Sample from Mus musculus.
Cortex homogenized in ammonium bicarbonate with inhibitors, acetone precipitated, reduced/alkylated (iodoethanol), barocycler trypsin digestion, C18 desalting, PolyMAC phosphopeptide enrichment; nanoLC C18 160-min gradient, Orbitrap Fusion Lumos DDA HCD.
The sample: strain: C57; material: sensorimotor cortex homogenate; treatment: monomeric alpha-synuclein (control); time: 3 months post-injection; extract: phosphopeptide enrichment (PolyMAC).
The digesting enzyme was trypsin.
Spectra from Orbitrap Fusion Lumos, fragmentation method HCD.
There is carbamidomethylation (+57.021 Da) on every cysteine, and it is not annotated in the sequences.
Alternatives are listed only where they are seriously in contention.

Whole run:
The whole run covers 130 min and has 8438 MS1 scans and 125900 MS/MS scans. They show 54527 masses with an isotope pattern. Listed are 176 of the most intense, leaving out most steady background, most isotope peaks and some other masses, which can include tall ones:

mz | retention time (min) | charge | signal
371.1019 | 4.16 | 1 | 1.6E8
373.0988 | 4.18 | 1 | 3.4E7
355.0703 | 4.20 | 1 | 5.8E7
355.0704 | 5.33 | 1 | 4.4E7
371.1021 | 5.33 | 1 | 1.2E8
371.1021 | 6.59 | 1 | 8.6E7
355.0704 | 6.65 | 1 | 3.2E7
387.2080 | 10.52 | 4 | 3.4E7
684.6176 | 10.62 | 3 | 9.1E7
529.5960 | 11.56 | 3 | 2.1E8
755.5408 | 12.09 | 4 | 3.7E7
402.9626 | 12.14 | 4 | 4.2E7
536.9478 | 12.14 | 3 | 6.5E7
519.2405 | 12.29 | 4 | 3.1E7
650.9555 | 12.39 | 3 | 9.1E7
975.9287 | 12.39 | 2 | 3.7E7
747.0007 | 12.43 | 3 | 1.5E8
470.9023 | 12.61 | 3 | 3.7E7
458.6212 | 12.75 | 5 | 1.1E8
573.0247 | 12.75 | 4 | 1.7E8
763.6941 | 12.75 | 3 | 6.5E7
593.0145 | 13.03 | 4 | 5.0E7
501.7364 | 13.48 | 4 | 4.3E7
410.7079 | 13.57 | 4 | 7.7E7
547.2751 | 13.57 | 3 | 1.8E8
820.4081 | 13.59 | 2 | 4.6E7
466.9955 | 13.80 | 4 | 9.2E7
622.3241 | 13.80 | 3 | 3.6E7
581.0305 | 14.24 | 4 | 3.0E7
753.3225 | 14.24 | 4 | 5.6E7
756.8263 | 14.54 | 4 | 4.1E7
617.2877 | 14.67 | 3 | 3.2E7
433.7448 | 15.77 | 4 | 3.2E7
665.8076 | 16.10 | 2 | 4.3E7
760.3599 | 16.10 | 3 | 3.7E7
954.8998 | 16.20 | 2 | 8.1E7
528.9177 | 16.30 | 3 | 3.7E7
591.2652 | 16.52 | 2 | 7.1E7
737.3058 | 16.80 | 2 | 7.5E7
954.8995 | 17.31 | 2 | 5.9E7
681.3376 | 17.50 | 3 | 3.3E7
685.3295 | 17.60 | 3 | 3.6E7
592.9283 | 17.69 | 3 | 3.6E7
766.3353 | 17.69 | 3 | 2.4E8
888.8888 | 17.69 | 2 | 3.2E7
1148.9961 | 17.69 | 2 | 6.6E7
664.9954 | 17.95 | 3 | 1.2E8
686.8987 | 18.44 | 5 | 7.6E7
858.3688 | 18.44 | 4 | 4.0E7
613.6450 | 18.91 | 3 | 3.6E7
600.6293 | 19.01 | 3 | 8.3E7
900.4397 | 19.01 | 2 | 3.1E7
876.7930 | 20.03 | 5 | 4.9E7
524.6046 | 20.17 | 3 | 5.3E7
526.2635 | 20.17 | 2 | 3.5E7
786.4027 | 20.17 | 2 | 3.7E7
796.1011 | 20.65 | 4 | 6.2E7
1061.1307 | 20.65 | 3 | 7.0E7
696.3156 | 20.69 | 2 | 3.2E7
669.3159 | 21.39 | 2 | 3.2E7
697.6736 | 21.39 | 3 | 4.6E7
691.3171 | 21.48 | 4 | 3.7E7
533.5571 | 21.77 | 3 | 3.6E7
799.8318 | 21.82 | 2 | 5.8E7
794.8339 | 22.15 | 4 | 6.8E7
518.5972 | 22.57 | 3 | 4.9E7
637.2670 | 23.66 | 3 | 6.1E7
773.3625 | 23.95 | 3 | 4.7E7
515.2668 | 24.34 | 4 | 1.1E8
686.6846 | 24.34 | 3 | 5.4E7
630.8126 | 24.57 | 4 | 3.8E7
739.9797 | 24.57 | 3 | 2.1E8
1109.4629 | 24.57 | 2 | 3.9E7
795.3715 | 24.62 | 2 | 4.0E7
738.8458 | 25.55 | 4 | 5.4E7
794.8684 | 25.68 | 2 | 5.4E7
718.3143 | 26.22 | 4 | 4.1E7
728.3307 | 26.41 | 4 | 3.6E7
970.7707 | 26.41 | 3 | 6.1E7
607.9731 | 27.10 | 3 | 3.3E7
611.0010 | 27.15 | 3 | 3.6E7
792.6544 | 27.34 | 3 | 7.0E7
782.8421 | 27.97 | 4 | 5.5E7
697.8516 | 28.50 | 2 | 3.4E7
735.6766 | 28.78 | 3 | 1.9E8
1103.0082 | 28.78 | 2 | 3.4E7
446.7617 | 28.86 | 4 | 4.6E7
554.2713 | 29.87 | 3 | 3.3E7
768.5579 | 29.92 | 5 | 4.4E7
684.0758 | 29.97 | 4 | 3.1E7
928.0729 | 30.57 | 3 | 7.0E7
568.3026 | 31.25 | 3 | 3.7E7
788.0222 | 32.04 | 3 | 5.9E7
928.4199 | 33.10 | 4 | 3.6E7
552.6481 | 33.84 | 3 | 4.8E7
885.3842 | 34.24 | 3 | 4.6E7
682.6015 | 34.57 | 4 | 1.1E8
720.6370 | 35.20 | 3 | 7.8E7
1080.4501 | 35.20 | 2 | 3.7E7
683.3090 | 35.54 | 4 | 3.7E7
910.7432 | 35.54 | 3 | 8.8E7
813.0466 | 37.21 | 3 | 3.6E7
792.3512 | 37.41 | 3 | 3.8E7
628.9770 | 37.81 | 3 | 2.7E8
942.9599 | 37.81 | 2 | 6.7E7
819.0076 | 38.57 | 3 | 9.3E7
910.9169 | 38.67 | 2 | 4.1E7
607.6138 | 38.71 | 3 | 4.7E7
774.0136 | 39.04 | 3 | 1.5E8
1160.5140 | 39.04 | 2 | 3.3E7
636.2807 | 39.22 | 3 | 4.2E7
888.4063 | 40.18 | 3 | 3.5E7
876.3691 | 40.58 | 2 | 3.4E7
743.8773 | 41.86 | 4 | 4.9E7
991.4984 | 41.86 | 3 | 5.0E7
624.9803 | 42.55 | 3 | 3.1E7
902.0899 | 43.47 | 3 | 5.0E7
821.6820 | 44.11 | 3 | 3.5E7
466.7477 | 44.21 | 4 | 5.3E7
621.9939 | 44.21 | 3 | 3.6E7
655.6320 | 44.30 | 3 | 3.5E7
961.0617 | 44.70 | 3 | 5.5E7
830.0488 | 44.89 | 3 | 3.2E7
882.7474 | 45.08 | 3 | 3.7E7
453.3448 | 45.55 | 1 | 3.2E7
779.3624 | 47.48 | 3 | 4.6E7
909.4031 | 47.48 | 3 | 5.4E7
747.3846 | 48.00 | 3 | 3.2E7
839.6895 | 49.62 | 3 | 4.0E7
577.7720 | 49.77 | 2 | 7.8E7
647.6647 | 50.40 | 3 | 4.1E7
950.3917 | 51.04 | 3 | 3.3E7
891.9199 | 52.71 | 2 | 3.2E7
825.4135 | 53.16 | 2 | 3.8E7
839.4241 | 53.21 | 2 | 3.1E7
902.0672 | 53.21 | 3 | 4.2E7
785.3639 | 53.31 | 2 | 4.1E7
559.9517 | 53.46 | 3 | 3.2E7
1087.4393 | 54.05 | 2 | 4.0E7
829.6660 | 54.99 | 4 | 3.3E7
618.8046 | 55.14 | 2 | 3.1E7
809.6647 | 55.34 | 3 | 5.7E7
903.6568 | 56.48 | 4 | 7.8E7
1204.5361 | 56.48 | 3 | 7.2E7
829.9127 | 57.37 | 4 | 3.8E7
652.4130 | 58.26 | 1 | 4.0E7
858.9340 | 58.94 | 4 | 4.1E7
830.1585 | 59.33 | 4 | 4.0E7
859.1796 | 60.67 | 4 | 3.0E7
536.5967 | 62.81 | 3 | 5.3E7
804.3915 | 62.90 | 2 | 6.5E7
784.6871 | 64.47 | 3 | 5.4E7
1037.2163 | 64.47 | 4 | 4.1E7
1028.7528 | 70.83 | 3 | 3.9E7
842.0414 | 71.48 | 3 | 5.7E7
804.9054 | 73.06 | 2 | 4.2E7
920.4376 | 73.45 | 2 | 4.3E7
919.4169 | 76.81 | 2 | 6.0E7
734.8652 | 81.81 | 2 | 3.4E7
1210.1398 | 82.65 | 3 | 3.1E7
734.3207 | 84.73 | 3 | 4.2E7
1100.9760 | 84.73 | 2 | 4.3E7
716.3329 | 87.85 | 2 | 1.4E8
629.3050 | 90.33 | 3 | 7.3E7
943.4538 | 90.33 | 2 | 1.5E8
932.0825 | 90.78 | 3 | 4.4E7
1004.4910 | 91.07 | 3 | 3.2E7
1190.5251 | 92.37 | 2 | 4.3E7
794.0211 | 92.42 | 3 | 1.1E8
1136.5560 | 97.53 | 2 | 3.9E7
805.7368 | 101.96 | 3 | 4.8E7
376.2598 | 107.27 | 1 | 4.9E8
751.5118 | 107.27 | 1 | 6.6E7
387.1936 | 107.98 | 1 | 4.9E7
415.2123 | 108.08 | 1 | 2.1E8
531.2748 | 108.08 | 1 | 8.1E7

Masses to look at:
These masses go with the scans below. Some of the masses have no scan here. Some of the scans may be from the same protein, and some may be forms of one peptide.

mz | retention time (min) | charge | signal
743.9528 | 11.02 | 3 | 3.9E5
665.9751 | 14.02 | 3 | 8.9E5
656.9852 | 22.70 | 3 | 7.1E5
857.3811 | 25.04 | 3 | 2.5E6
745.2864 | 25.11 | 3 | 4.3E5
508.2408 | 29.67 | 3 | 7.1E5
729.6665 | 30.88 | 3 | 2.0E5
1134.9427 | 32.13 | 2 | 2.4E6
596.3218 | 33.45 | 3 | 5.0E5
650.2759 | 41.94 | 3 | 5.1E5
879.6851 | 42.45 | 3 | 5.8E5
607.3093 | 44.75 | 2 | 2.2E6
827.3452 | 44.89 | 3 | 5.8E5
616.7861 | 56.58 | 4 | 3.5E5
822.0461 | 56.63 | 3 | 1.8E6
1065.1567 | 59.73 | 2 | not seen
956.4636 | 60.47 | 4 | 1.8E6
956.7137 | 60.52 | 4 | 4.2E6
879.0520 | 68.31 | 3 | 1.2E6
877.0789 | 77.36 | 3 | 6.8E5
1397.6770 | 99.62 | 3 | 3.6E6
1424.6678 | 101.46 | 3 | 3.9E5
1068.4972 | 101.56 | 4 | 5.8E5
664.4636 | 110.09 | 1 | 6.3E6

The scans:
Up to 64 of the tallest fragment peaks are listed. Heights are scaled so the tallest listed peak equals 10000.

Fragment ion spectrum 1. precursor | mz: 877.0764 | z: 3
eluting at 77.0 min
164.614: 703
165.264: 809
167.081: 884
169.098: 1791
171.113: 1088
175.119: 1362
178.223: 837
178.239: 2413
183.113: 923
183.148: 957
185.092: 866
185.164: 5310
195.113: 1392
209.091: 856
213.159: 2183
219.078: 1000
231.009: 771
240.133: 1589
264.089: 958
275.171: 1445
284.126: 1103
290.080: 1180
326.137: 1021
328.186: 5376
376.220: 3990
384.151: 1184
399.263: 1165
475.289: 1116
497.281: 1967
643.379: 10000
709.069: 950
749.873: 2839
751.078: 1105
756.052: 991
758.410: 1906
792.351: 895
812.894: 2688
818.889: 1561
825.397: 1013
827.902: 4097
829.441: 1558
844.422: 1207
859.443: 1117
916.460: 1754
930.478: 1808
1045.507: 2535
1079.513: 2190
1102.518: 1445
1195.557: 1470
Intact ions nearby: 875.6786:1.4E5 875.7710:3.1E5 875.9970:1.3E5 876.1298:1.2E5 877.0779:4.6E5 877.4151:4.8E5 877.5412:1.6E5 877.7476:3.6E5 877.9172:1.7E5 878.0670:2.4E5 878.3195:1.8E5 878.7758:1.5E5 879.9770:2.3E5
Best candidate: LVDVICEKMSES[Phospho]LDTADPAVTGAK, 50%; LVDVICEKMS[Phospho]ESLDTADPAVTGAK, 40%
The doubt is over which residue is modified.
Explained peaks (top candidate):
169.10: internal PA
171.11: internal AV
185.16: a2
213.16: b2
219.08: internal MS
275.17: y3
284.13: internal ADP
290.08: internal CE
328.19: b3
376.22: y4
475.29: y5
643.38: y7
758.41: y8
829.44: y9
844.42: p-H3PO4^3
930.48: y10
1045.51: y11
1102.52: y21-H3PO4^2

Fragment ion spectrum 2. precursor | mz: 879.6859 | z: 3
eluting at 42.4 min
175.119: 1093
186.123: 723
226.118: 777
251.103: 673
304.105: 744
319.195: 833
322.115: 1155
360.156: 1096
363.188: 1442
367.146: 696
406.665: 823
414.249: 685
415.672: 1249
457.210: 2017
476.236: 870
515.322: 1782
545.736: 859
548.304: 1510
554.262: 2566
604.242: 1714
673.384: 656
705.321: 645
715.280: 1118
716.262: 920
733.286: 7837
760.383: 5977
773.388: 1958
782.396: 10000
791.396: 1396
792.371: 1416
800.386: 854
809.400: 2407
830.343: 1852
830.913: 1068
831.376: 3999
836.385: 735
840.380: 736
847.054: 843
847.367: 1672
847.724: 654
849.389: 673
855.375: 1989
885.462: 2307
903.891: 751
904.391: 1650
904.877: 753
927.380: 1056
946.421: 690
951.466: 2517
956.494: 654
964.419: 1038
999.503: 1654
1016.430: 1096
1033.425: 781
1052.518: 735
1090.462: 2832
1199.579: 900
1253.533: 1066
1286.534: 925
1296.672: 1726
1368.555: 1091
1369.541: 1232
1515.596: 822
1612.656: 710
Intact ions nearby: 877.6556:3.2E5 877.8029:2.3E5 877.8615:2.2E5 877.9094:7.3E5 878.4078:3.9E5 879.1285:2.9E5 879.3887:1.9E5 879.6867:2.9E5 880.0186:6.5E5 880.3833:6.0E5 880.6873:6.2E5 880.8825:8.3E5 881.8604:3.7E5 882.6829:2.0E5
Best candidate: KNDMDEPPPFDYGS[Phospho]GDEDGKSEK, 99%
Explained peaks:
226.12: b2-NH3
360.16: internal PFD
363.19: y3
367.15: b6^2
406.67: b7-H2O^2
415.67: b7^2
457.21: internal PPFD
545.74: y11-H3PO4^2
548.30: y5
554.26: internal PPPFD
604.24: b5
715.28: b6-H2O
716.26: b6-NH3
733.29: b6
792.37: y7
830.34: b7
855.38: y16-H3PO4^2
903.89: y17-H3PO4^2
927.38: b8
946.42: y9-H2O
964.42: y9
1033.43: y10-H3PO4
1090.46: y11-H3PO4
1253.53: y12-H3PO4
1286.53: b11
1368.56: y13-H3PO4
1515.60: y14-H3PO4
1612.66: y15-H3PO4

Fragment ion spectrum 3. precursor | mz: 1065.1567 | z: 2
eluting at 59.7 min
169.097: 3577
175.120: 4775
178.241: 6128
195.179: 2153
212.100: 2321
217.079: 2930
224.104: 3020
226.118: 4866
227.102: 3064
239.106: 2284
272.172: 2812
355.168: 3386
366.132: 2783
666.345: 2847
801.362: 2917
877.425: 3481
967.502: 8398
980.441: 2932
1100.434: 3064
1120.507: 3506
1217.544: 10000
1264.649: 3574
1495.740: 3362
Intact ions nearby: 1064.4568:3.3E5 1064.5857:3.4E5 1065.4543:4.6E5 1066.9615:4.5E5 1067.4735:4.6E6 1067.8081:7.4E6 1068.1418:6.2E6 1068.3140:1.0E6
Best candidate: not identified

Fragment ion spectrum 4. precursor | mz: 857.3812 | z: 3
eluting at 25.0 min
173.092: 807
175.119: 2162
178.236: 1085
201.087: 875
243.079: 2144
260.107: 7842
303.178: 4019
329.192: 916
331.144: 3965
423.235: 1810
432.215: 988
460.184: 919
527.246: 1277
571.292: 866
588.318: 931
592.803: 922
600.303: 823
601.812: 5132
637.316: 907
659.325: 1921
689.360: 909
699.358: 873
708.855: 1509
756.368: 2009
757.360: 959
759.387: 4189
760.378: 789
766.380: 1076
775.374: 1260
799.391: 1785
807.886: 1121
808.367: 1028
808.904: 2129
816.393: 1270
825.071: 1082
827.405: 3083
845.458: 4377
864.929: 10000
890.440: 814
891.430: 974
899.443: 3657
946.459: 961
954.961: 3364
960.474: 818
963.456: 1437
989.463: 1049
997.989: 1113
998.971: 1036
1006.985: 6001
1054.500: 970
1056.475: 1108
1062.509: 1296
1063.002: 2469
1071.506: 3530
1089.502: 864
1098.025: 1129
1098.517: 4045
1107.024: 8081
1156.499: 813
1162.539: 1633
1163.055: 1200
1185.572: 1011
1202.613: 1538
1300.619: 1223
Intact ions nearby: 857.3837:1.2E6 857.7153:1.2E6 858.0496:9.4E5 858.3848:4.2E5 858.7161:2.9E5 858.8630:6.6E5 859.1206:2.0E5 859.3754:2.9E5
Best candidate: MQAESQS[Phospho]PTNVDLEDKEREQR, 99%
Explained peaks:
173.09: internal AE-CO
175.12: y1
201.09: internal AE
243.08: b2-NH3
260.11: b2
303.18: y2
331.14: b3
423.24: y6^2
432.22: y3
460.18: b4
527.25: internal PTNVD
571.29: y4-NH3
588.32: y4
592.80: y9-H2O^2
601.81: y9^2
659.33: y10^2
699.36: y5-H2O
708.86: y11^2
757.36: y12-NH3^2
807.89: y13-NH3^2
816.39: y13^2
845.46: y6
864.93: y14^2
899.44: y15-H3PO4^2
960.47: y7
963.46: y16-H3PO4^2
1006.99: y17-H3PO4^2
1071.51: y8-H2O
1107.02: y19-H3PO4^2
1185.57: y9-NH3
1202.61: y9
1300.62: y10-NH3

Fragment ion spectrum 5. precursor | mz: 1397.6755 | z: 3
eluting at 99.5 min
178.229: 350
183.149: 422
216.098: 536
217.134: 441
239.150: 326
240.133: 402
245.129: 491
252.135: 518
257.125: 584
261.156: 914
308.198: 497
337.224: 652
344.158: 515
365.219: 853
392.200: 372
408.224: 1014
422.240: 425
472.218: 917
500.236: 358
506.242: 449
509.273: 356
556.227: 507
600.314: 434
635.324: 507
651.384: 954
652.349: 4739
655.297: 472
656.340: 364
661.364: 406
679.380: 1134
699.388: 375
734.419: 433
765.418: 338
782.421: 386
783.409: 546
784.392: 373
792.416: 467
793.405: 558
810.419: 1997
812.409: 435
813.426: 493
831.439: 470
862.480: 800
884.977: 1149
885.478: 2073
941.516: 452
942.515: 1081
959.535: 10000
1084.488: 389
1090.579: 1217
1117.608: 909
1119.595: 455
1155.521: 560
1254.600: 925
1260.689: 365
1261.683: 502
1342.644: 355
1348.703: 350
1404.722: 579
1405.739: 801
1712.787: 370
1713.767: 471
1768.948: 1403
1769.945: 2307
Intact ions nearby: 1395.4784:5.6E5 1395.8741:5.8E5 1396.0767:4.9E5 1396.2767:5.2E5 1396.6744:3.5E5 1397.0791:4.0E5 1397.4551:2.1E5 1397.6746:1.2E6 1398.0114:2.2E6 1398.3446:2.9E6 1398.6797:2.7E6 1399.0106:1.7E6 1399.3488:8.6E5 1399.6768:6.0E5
Best candidate: SQQQKPEEEAVSSSQS[Phospho]PTATEIPGPLGSGLMPPLPFFNK, 55%; SQQQKPEEEAVS[Phospho]SSQSPTATEIPGPLGSGLMPPLPFFNK, 10%; SQQQKPEEEAVSS[Phospho]SQSPTATEIPGPLGSGLMPPLPFFNK, 10%; SQQQKPEEEAVSSS[Phospho]QSPTATEIPGPLGSGLMPPLPFFNK, 10%
The doubt is over which residue is modified.
Explained peaks (top candidate):
216.10: b2
217.13: internal PF-CO
245.13: internal PF
252.14: internal PGP
257.13: internal QQ
261.16: y2
308.20: internal PPL
344.16: b3
365.22: internal IPGP
392.20: internal PFF
408.22: y3
422.24: internal PGPLG
472.22: b4
500.24: internal PTATE
506.24: internal PFFN
509.27: internal PGPLGS
556.23: internal PEEEA
600.31: b5
635.32: y5-NH3
652.35: y5
655.30: internal PEEEAV
699.39: internal PPLPFF
765.42: y6
862.48: y7
884.98: y17^2
885.48: y17^2 13C
941.52: y18^2
942.52: y8-NH3
959.54: y8
1084.49: b9
1090.58: y9
1155.52: b10
1254.60: b11
1260.69: y11
1261.68: y11 13C
1404.72: y13
1712.79: b16-H3PO4
1713.77: b33^2
1768.95: y17
1769.95: y17 13C

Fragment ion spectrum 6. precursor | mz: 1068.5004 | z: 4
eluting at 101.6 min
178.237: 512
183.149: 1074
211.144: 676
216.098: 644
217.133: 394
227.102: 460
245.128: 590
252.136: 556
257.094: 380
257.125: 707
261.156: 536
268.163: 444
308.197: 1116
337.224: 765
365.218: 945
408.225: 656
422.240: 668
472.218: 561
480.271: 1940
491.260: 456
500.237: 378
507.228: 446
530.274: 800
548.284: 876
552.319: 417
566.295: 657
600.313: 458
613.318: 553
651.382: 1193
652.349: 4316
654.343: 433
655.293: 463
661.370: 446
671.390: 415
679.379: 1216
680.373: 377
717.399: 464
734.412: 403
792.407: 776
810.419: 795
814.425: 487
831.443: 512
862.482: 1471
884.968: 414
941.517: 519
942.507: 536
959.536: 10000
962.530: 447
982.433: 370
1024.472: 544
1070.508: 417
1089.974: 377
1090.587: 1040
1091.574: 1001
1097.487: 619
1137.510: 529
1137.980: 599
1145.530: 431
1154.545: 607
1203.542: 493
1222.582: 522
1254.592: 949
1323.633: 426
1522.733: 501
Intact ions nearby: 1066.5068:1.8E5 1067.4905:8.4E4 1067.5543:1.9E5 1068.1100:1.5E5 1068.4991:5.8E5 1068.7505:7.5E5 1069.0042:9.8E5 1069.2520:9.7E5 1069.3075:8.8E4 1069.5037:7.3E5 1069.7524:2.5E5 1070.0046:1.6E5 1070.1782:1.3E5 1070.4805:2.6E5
Best candidate: SQQQKPEEEAVS[Phospho]SSQS[Phospho]PTATEIPGPLGSGLMPPLPFFNK, 15%; SQQQKPEEEAVSSS[Phospho]QS[Phospho]PTATEIPGPLGSGLMPPLPFFNK, 15%; SQQQKPEEEAVSS[Phospho]SQS[Phospho]PTATEIPGPLGSGLMPPLPFFNK, 15%; SQQQKPEEEAVSSSQS[Phospho]PT[Phospho]ATEIPGPLGSGLMPPLPFFNK, 5%; something else, 50%
The doubt is over which residue is modified.
Explained peaks (top candidate):
183.15: internal IP-CO
211.14: internal IP
216.10: b2
217.13: internal PF-CO
227.10: internal PE
245.13: internal PF
252.14: internal PGP
257.13: internal QQ
261.16: y2
268.16: internal IPG
308.20: internal PPL
365.22: internal IPGP
408.23: y3
422.24: internal PGPLG
472.22: b4
480.27: y8^2
500.24: internal PTATE
552.32: internal PPLPF
600.31: b5
613.32: internal PTATEI
652.35: y5
655.29: internal PEEEAV
862.48: y7
884.97: y17^2
941.52: y18^2
942.51: y8-NH3
959.54: y8
1090.59: y9
1137.51: b10-H2O
1254.59: b11
1323.63: b12-H3PO4

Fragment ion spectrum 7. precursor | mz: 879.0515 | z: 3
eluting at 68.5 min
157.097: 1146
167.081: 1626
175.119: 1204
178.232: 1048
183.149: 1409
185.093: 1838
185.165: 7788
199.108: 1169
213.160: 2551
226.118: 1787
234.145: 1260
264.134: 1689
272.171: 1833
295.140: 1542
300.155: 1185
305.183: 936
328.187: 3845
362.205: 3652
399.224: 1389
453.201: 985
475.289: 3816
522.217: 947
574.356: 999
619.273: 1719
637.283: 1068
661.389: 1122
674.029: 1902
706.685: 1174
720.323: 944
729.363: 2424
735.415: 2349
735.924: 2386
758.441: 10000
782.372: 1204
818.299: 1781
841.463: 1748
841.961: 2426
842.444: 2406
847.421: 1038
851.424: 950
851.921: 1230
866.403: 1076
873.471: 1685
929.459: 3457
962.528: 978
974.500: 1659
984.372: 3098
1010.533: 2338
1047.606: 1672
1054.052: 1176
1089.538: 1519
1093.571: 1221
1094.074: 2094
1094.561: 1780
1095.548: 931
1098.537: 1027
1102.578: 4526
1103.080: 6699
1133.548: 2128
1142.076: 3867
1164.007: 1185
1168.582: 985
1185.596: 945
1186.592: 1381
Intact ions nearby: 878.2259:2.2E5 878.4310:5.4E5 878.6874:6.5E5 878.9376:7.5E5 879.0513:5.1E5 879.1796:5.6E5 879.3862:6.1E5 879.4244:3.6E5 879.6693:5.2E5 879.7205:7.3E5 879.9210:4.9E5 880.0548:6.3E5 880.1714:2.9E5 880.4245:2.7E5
Best candidate: LVDAICDKMSDS[Phospho]MDTDPSVLGASK, 65%; LVDAICDKMS[Phospho]DSMDTDPSVLGASK, 30%
The doubt is over which residue is modified.
Explained peaks (top candidate):
185.17: a2
213.16: b2
234.15: y2
300.16: internal DAI
305.18: y3
328.19: b3
362.21: y4
399.22: b4
475.29: y5
574.36: y6
661.39: y7
758.44: y8
873.47: y9
1089.54: y11

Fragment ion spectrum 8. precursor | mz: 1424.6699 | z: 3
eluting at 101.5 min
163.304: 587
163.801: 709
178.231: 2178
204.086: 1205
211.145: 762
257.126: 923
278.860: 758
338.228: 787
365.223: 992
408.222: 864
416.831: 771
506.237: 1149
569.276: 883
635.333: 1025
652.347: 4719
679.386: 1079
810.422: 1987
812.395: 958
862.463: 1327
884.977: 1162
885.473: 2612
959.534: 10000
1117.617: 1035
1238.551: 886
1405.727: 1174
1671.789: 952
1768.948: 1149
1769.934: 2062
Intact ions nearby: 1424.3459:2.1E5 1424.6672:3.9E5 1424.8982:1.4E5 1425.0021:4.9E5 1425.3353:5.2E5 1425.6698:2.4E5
Best candidate: S[Phospho]QQQKPEEEAVSSSQS[Phospho]PTATEIPGPLGSGLMPPLPFFNK via the M+1 peak, 10%; SQQQKPEEEAVS[Phospho]SSQS[Phospho]PTATEIPGPLGSGLMPPLPFFNK via the M+1 peak, 10%; SQQQKPEEEAVSS[Phospho]SQS[Phospho]PTATEIPGPLGSGLMPPLPFFNK via the M+1 peak, 5%; SQQQKPEEEAVSSS[Phospho]QS[Phospho]PTATEIPGPLGSGLMPPLPFFNK via the M+1 peak, 5%; something else, 70%
The doubt is over which residue is modified.
Explained peaks (top candidate):
211.15: internal IP
257.13: internal QQ
408.22: y3
506.24: internal PFFN
652.35: y5
884.98: y17^2
885.47: y17^2 13C
959.53: y8
1768.95: y17

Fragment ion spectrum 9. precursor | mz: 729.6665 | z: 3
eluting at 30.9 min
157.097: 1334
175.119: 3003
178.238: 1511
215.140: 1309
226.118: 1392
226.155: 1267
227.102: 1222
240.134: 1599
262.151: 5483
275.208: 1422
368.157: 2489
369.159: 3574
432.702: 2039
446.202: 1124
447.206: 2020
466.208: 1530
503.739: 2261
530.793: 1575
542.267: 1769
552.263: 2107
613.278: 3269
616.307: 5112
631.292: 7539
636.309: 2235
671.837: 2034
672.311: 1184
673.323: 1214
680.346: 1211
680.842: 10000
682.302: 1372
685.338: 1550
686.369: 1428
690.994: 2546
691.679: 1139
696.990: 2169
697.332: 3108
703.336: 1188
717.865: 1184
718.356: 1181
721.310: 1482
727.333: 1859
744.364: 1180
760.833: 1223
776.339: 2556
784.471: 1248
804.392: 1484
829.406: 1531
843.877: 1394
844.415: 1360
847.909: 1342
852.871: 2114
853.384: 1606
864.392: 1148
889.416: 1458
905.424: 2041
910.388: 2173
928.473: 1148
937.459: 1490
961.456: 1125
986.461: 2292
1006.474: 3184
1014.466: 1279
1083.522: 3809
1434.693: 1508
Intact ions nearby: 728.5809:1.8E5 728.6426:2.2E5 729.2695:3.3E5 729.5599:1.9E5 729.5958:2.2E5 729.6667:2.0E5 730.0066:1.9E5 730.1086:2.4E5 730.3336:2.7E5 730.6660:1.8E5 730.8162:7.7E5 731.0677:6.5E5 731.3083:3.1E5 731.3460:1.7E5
Best candidate: AAHDALRSDS[Phospho]PPLCPAADSR, 85%; AAHDALRS[Phospho]DSPPLCPAADSR, 5%
The doubt is over which residue is modified.
Explained peaks (top candidate):
175.12: y1
240.13: internal PAA
262.15: y2
466.21: b5
503.74: b10-H3PO4^2
542.27: y10^2
552.26: b11-H3PO4^2
616.31: y6
682.30: y18^3
696.99: p-H3PO4^3
718.36: b7-NH3
776.34: y7
847.91: y16-H3PO4^2
852.87: y15-NH3^2
889.42: y8
905.42: y17-H3PO4^2
937.46: b9
986.46: y9
1006.47: b10-H3PO4
1083.52: y10

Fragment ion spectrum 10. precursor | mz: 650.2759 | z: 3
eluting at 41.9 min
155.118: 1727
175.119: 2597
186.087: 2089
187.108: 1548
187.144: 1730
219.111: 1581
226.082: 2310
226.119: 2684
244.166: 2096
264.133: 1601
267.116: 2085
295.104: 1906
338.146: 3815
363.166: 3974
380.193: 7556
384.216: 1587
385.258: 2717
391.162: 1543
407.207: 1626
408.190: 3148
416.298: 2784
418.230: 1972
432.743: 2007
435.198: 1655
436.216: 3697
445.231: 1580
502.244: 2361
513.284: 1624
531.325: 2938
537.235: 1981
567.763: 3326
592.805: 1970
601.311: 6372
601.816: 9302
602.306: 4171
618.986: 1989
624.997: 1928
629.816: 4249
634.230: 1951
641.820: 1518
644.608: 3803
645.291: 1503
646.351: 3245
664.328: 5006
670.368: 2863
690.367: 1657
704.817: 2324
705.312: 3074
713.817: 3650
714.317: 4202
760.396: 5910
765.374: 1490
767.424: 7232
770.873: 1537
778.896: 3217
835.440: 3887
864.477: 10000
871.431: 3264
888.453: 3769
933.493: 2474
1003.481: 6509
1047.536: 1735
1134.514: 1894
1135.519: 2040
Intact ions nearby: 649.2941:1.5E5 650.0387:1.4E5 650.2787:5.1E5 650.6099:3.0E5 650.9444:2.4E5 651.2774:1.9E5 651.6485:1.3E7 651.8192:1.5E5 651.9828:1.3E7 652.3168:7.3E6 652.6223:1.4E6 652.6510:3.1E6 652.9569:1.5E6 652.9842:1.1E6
Best candidate: QNS[Phospho]LEYMDQNDDRLK, 98%
Explained peaks:
226.08: b2-NH3
416.30: y3
436.22: y7-NH3^2
502.24: y8^2
531.33: y4
537.24: internal LEYM
567.76: y9^2
646.35: y5
704.82: y11-H2O^2
713.82: y11^2
714.32: y11^2 13C
760.40: y6
871.43: y7-NH3
888.45: y7
1003.48: y8
1134.51: y9
1135.52: y9 13C

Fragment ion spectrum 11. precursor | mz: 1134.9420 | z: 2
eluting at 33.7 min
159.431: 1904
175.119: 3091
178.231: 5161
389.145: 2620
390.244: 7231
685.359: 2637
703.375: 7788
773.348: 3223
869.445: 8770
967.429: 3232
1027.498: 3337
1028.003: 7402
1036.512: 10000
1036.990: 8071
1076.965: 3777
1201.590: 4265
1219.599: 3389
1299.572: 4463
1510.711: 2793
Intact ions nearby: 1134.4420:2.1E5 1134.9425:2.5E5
Best candidate: unidentified

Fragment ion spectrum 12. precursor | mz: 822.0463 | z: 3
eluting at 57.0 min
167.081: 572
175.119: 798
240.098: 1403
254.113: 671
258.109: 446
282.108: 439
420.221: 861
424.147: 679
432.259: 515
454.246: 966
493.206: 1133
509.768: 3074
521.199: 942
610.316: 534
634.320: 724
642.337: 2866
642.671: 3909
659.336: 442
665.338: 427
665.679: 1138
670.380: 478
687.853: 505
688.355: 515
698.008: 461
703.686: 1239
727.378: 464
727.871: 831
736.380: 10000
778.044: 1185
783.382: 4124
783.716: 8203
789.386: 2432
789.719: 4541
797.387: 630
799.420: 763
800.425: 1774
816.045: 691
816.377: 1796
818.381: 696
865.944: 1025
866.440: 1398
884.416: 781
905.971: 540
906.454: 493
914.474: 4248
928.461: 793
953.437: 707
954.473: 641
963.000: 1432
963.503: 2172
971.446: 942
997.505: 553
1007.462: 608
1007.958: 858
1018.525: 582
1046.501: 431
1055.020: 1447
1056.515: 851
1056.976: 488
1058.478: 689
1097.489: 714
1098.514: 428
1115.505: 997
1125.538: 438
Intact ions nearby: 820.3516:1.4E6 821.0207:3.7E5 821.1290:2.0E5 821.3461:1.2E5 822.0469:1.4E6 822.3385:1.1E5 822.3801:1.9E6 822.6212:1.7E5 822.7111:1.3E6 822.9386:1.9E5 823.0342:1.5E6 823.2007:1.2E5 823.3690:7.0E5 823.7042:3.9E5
Best candidate: EQDS[Phospho]PPMKPGALDAIREETGSR, 99%
Explained peaks:
175.12: y1
240.10: b2-H2O
258.11: b2
420.22: y4
454.25: internal PPMK
509.77: y9^2
659.34: y12^2
687.85: y13^2
688.36: y13^2 13C
727.38: y14-H2O^2
727.87: y14-NH3^2
736.38: y14^2
789.39: p-H3PO4^3
789.72: p-H3PO4^3 13C
800.43: y15^2
816.05: p-H2O^3
816.38: p-NH3^3
865.94: y16^2
866.44: y16^2 13C
914.47: y17^2
963.00: y18^2
963.50: y18^2 13C
997.51: y19-H3PO4^2
1018.53: y9
1046.50: y19^2
1055.02: y20-H3PO4^2

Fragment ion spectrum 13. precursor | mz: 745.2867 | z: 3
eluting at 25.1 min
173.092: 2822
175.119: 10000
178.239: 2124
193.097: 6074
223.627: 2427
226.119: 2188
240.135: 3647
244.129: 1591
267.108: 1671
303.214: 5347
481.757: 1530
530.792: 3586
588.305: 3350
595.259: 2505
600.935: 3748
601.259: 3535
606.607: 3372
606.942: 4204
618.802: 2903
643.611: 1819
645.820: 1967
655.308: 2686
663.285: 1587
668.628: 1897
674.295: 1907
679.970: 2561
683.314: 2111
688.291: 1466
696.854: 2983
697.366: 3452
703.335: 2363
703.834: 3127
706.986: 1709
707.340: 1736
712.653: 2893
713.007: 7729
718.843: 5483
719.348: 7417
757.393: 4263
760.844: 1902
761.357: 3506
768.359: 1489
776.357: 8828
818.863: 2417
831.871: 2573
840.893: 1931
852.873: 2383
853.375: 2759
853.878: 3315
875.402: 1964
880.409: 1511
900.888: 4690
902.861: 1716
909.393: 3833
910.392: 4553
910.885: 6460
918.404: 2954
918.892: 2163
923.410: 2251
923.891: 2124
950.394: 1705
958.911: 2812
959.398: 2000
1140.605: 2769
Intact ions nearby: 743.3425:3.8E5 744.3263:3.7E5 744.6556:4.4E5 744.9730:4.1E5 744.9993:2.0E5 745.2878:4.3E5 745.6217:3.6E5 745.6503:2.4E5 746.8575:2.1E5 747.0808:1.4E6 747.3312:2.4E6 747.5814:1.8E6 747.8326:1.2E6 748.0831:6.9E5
Best candidate: GY[Phospho]SS[Phospho]QDAEEQDREFEKR, 35%; GYS[Phospho]S[Phospho]QDAEEQDREFEKR, 35%; GY[Phospho]S[Phospho]SQDAEEQDREFEKR, 30%
The doubt is over which residue is modified.
Explained peaks (top candidate):
175.12: y1
303.21: y2
618.80: y9^2
718.84: y11^2
719.35: y11^2 13C
776.36: y12^2
831.87: y13-NH3^2
918.40: y15-H3PO4^2
923.89: y14^2

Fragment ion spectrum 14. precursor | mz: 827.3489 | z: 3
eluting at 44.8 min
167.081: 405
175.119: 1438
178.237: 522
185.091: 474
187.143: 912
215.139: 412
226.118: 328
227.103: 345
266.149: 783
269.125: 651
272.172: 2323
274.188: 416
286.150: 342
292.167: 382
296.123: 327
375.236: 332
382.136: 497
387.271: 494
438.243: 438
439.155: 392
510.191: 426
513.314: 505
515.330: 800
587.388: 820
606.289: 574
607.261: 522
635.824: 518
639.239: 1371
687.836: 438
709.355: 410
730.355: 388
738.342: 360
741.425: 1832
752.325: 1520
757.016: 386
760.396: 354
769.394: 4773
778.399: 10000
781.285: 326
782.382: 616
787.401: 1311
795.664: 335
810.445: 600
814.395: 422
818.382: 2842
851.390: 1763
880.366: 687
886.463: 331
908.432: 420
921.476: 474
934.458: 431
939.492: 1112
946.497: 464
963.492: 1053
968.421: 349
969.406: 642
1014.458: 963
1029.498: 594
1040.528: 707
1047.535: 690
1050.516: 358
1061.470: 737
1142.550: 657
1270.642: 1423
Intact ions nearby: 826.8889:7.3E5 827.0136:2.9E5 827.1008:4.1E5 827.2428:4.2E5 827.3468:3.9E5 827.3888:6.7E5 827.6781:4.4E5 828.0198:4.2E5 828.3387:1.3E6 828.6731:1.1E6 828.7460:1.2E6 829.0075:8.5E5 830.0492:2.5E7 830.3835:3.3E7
Best candidate: TLKES[Phospho]DSAEGDETES[Phospho]PEQLVR, 50%; TLKESDS[Phospho]AEGDETES[Phospho]PEQLVR, 35%; something else, 15%
The doubt is over which residue is modified.
Explained peaks (top candidate):
175.12: y1
187.14: a2
215.14: b2
274.19: y2
387.27: y3
515.33: y4
741.43: y6
810.45: y7-H3PO4
814.40: b8-H3PO4
908.43: y7
939.49: y8-H3PO4
1040.53: y9-H3PO4

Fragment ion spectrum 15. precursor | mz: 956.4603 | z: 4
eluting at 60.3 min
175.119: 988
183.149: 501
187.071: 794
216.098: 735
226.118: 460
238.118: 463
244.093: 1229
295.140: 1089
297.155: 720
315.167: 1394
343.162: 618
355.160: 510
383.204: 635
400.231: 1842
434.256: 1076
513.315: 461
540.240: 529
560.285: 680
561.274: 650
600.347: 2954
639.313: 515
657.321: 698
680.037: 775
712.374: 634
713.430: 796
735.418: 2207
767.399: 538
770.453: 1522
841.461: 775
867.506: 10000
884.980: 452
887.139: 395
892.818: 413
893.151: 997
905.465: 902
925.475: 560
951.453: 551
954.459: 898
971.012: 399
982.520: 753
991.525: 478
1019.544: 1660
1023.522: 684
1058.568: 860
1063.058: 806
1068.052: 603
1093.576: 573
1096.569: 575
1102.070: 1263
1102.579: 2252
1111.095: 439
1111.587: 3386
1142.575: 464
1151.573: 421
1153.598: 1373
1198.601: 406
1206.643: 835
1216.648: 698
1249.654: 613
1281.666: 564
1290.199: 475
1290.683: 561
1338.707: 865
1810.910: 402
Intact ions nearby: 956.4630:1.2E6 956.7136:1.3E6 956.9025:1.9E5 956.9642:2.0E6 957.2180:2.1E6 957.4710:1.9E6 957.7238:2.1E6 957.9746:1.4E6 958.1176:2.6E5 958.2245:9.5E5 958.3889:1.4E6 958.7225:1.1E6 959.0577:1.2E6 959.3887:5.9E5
Best candidate: GEGVSQVGPGT[Phospho]PPAPES[Phospho]PRKPISGVQGNDPGISLPQR, 85%; GEGVSQVGPGT[Phospho]PPAPESPRKPIS[Phospho]GVQGNDPGISLPQR, 10%
The doubt is over which residue is modified.
Explained peaks (top candidate):
175.12: y1
187.07: b2
216.10: a3
226.12: internal PQ
244.09: b3
315.17: a4
343.16: b4
383.20: y3-NH3
400.23: y3
434.26: y8^2
513.32: y4
540.24: b6-H2O
600.35: y5
639.31: b7-H2O
657.32: b7
713.43: y6
770.45: y7
867.51: y8
925.48: y26^3
951.45: b11-H3PO4
1096.57: y10
1153.60: y11
1281.67: y12
1290.20: y25-H3PO4^2
1338.71: y26-H3PO4^2

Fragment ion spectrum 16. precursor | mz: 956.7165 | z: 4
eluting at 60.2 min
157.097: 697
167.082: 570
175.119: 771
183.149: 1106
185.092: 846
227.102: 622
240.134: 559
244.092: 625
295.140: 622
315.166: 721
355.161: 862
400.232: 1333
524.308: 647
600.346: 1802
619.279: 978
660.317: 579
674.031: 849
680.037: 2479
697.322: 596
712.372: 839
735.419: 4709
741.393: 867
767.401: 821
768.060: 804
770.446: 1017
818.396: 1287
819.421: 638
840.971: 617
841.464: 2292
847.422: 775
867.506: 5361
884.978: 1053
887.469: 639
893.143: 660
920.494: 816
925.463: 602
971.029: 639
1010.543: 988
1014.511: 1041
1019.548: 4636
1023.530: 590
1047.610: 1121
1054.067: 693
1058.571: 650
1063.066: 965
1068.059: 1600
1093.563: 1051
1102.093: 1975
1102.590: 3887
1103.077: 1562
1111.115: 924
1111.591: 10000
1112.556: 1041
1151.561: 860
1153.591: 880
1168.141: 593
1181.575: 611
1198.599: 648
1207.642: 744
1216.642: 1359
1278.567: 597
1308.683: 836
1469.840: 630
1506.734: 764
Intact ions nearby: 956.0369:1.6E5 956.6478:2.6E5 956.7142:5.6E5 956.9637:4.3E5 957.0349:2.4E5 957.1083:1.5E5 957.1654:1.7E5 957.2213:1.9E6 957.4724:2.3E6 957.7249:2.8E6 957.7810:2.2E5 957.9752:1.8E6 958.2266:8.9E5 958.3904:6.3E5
Best candidate: GEGVS[Phospho]QVGPGT[Phospho]PPAPESPRKPISGVQGNDPGISLPQR via the M+1 peak, 70%; GEGVSQVGPGT[Phospho]PPAPES[Phospho]PRKPISGVQGNDPGISLPQR via the M+1 peak, 10%; GEGVS[Phospho]QVGPGTPPAPES[Phospho]PRKPISGVQGNDPGISLPQR via the M+1 peak, 5%; something else, 15%
The doubt is over which residue is modified.
Explained peaks (top candidate):
175.12: y1
244.09: b3
400.23: y3
600.35: y5
770.45: y7
819.42: y16^2
867.51: y8
1058.57: y20^2
1102.09: y21^2
1102.59: y21^2 13C
1153.59: y11
1506.73: b31-H3PO4^2

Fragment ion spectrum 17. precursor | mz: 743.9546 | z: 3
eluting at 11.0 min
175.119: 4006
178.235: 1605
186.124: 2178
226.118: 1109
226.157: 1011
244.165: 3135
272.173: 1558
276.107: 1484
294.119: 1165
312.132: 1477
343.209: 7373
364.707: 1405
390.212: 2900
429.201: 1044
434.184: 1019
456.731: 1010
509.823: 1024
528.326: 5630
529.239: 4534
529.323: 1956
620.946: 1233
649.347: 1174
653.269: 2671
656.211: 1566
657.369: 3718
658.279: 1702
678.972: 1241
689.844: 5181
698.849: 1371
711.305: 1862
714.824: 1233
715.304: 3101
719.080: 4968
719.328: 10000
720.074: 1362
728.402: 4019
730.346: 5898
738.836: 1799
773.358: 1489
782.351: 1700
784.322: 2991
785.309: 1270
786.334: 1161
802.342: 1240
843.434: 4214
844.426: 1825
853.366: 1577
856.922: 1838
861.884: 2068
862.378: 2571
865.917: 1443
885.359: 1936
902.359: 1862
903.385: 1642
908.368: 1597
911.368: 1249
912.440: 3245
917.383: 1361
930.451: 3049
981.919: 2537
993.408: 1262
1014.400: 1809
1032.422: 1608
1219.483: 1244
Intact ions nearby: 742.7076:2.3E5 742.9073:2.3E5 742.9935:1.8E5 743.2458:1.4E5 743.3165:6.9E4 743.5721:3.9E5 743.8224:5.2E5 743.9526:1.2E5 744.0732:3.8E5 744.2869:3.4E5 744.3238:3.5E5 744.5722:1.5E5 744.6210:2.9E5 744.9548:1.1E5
Best candidate: SSHCDS[Phospho]PPRSQT[Phospho]PQDTNR, 70%; S[Phospho]SHCDSPPRSQT[Phospho]PQDTNR, 5%; SS[Phospho]HCDSPPRSQT[Phospho]PQDTNR, 5%; something else, 20%
The doubt is over which residue is modified.
Explained peaks (top candidate):
175.12: y1
294.12: b3-H2O
312.13: b3
390.21: y3
656.21: b6-H3PO4
689.84: y12-H3PO4^2
711.31: p-H3PO4^3
730.35: y6
738.84: y12^2
773.36: y13-H3PO4^2
911.37: y7

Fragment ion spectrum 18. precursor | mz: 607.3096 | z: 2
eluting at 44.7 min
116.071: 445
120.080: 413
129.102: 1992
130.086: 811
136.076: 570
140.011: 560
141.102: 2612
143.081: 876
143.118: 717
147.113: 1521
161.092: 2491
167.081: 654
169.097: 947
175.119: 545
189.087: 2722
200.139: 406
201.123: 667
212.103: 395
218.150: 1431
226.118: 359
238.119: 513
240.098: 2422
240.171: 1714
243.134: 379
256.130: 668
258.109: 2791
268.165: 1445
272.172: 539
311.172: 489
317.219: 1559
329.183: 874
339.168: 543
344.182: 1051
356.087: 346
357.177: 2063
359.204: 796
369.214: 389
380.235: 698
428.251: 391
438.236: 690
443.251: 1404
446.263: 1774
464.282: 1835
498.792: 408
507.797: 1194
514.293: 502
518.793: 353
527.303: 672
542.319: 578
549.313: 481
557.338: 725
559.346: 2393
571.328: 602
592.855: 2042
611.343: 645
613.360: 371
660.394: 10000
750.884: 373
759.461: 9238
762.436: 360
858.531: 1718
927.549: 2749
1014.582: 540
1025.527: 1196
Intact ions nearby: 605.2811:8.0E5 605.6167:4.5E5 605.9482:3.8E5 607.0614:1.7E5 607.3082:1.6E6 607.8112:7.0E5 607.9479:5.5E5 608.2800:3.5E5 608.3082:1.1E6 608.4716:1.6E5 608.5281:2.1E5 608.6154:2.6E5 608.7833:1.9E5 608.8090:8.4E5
Best candidate: TSS[Phospho]VVTLEVAK, 99%
Explained peaks:
129.10: y1-H2O
130.09: y1-NH3
147.11: y1
161.09: a2
189.09: b2
200.14: y2-H2O
201.12: y2-NH3
218.15: y2
243.13: internal LE
258.11: b3-H3PO4
317.22: y3
344.18: internal TLE
356.09: b3
357.18: b4-H3PO4
380.24: y7^2
428.25: y4-H2O
443.25: internal VTLE
446.26: y4
464.28: y9-H3PO4^2
507.80: y10-H3PO4^2
542.32: y5-NH3
559.35: y5
660.39: y6
759.46: y7
858.53: y8
927.55: y9-H3PO4
1014.58: y10-H3PO4
1025.53: y9

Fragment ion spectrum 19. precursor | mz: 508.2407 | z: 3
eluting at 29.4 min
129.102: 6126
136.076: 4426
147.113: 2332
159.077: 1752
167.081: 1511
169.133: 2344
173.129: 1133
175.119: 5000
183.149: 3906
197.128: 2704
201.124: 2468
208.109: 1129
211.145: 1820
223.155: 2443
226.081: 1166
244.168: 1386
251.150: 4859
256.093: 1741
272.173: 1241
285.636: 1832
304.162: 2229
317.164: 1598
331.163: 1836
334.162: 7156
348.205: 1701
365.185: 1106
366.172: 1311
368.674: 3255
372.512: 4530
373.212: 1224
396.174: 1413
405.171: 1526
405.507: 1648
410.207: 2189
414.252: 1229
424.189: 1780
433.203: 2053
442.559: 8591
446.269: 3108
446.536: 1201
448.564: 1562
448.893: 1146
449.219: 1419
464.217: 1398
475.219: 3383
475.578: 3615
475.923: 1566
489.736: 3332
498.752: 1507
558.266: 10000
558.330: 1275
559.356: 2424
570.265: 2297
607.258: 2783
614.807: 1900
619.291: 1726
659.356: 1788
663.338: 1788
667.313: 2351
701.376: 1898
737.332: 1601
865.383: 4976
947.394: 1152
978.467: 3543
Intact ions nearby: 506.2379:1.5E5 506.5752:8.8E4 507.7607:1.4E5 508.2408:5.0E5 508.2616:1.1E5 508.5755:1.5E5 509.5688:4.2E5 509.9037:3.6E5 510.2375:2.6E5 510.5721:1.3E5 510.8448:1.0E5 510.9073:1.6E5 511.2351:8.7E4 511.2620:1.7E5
Best candidate: VPLHLES[Phospho]PHEER, 99%
Explained peaks:
169.13: a2
175.12: y1
197.13: b2
285.64: y4^2
304.16: y2
334.16: y5^2
348.21: internal PLH
368.67: y6-H3PO4^2
405.17: y9^3
405.51: y9^3 13C
433.20: y3
475.22: y11^3
475.58: p-H3PO4^3
489.74: y8-H3PO4^2
558.27: y9-H3PO4^2
570.27: y4
607.26: y9^2
614.81: y10-H3PO4^2
663.34: y11-H3PO4^2
667.31: y5
865.38: y7-H3PO4
978.47: y8-H3PO4

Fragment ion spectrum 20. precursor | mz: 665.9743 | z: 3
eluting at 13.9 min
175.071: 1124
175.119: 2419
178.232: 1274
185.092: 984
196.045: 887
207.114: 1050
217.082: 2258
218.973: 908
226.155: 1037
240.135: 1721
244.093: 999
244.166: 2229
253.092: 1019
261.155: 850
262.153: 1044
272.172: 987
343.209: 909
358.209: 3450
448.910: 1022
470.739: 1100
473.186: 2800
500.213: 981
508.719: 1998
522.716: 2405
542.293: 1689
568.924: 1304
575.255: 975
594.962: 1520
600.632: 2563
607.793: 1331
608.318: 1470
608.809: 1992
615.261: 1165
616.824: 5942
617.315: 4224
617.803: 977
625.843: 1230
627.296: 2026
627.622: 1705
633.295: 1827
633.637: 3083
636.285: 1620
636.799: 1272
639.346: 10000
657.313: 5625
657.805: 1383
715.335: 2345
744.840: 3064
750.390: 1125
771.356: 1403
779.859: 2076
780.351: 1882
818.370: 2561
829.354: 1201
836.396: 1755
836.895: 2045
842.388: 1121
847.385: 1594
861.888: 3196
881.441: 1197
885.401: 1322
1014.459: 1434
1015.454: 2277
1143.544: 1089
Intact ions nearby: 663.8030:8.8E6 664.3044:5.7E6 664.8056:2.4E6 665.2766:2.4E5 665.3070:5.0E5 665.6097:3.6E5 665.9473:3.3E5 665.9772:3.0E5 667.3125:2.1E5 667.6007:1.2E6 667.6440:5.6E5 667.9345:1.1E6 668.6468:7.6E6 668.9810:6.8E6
Best candidate: ADHRSS[Phospho]PNVANQPPSPGGK, 80%; ADHRS[Phospho]SPNVANQPPSPGGK, 15%
The doubt is over which residue is modified.
Explained peaks (top candidate):
261.16: y3
358.21: y4
473.19: b8^2
522.72: b9^2
542.29: y6
615.26: b11^2
636.29: b6-H3PO4
639.35: y7
715.34: y14^2
750.39: y8-NH3
836.90: y16^2
847.39: b8-H3PO4
881.44: y9

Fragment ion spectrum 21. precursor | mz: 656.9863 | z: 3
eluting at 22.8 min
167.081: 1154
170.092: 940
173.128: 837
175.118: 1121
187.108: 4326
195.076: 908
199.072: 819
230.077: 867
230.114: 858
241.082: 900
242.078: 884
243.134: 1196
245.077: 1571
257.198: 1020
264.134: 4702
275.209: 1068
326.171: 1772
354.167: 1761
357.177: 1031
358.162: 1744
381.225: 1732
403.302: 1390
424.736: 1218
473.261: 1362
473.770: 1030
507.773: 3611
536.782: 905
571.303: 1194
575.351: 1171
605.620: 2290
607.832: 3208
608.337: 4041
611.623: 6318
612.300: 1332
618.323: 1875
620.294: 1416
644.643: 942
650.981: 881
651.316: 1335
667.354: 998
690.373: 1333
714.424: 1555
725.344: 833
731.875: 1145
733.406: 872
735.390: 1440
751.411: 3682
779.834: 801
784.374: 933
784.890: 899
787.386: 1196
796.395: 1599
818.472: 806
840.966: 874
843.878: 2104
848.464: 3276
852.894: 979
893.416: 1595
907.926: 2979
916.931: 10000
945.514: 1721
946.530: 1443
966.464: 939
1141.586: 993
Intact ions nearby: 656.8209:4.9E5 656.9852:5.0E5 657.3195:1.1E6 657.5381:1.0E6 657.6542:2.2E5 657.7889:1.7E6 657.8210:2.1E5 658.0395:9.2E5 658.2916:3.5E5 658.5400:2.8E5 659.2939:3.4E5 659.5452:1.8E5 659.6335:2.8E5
Best candidate: QSSVTQVTEQS[Phospho]PKVQSR, 80%; QSSVTQVT[Phospho]EQSPKVQSR, 10%
The doubt is over which residue is modified.
Explained peaks (top candidate):
175.12: y1
199.07: b2-NH3
571.30: y10-H3PO4^2
620.29: y10^2
650.98: p-H2O^3
651.32: p-NH3^3
714.42: y6
725.34: y12-NH3^2
735.39: y13-H3PO4^2
784.37: y13^2
1141.59: y10-H3PO4

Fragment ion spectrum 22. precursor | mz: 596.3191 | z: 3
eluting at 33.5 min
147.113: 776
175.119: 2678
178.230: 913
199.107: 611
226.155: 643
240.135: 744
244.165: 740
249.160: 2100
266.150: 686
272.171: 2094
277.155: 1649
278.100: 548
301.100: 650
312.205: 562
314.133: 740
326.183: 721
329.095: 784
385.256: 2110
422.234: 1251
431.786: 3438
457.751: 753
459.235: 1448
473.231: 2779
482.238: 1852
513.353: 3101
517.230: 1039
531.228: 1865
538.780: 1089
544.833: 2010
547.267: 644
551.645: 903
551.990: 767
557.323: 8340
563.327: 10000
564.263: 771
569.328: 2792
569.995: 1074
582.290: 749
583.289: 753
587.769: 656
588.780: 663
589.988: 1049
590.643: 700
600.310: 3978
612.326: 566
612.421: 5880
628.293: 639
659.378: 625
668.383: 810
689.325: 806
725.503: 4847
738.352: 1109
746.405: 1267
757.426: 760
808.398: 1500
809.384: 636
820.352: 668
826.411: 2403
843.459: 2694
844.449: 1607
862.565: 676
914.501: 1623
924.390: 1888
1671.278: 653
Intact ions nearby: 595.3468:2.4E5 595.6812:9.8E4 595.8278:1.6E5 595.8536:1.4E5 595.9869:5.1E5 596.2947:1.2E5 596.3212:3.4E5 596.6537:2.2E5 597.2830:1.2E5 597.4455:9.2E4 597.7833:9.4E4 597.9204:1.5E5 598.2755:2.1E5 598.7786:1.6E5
Best candidate: RTSVSS[Phospho]PEHLVKPLR via the M+1 peak, 70%; RTSVS[Phospho]SPEHLVKPLR via the M+1 peak, 15%; RTS[Phospho]VSSPEHLVKPLR via the M+1 peak, 5%
The doubt is over which residue is modified.
Explained peaks (top candidate):
175.12: y1
226.16: internal KP
266.15: b5^2
385.26: y3
431.79: y7^2
482.24: b9-H3PO4^2
513.35: y4
531.23: b9^2
538.78: b10-H3PO4^2
544.83: y9^2
563.33: p-H3PO4^3
587.77: b10^2
589.99: p-H2O^3
600.31: b6-H3PO4
612.42: y5
628.29: b11-H2O^2
725.50: y6
757.43: b14-H3PO4^2
826.41: b8-H3PO4
862.57: y7
924.39: b8

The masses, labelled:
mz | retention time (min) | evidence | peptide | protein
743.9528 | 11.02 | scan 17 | SSHCDS[Phospho]PPRSQT[Phospho]PQDTNR (site uncertain) | Bnip3
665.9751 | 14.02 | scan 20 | ADHRSS[Phospho]PNVANQPPSPGGK (site uncertain) | Afdn
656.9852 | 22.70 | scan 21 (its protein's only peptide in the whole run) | QSSVTQVTEQS[Phospho]PKVQSR (site uncertain) | Znf638 (rests on one peptide)
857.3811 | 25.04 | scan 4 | MQAESQS[Phospho]PTNVDLEDKEREQR | Tnks1bp1
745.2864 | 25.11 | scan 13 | GY[Phospho]SS[Phospho]QDAEEQDREFEKR (site uncertain) | Tnks1bp1
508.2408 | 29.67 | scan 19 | VPLHLES[Phospho]PHEER | Dgkh
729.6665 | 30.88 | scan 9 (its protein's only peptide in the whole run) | AAHDALRSDS[Phospho]PPLCPAADSR (site uncertain) | Nrg2 (rests on one peptide)
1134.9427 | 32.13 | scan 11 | unknown | -
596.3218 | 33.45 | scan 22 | RTSVSS[Phospho]PEHLVKPLR via the M+1 peak (site uncertain) | Dennd1a
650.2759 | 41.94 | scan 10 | QNS[Phospho]LEYMDQNDDRLK | Hepacam
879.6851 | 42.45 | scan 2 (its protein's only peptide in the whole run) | KNDMDEPPPFDYGS[Phospho]GDEDGKSEK | Chd5 (rests on one peptide)
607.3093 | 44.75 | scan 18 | TSS[Phospho]VVTLEVAK | Afdn
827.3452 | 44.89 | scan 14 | TLKES[Phospho]DSAEGDETES[Phospho]PEQLVR (site uncertain) | Dennd1a
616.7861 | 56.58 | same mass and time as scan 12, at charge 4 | EQDS[Phospho]PPMKPGALDAIREETGSR | Rtn1
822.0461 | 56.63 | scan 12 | EQDS[Phospho]PPMKPGALDAIREETGSR | Rtn1
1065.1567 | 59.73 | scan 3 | unknown | -
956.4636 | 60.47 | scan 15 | GEGVSQVGPGT[Phospho]PPAPES[Phospho]PRKPISGVQGNDPGISLPQR (site uncertain) | Tnks1bp1
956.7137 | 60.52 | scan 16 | GEGVS[Phospho]QVGPGT[Phospho]PPAPESPRKPISGVQGNDPGISLPQR via the M+1 peak (site uncertain) | Tnks1bp1
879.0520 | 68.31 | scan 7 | LVDAICDKMSDS[Phospho]MDTDPSVLGASK (site uncertain) | Rab3b
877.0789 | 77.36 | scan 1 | LVDVICEKMSES[Phospho]LDTADPAVTGAK (site uncertain) | Rab3a
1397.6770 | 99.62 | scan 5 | SQQQKPEEEAVSSSQS[Phospho]PTATEIPGPLGSGLMPPLPFFNK (site uncertain) | Rtn1
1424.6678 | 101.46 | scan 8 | S[Phospho]QQQKPEEEAVSSSQS[Phospho]PTATEIPGPLGSGLMPPLPFFNK via the M+1 peak (only a guess) | Rtn1, if the peptide is right
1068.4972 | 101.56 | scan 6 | SQQQKPEEEAVS[Phospho]SSQS[Phospho]PTATEIPGPLGSGLMPPLPFFNK (only a guess) | Rtn1, if the peptide is right
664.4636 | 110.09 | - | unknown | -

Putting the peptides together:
- Scans 4, 13, 15 and 16: 3 peptides of 182 kDa tankyrase-1-binding protein (Tnks1bp1, P58871). These scans cover residues 523-559, 909-925 and 1057-1077 of its 1720 residues.
- Scans 5 and 12: 2 peptides of Reticulon-1 (Rtn1, Q8K0T0). These scans cover residues 484-505 and 552-590 of its 780 residues. Scans 6 and 8 may belong here too.
- Scans 14 and 22: 2 peptides of DENN domain containing 1A (Dennd1a, A2ALU3). These scans cover residues 81-95 and 138-158 of its 277 residues.
- Scans 18 and 20: 2 peptides of Afadin (Afdn, Q9QZQ1). These scans cover residues 1081-1091 and 1168-1186 of its 1820 residues.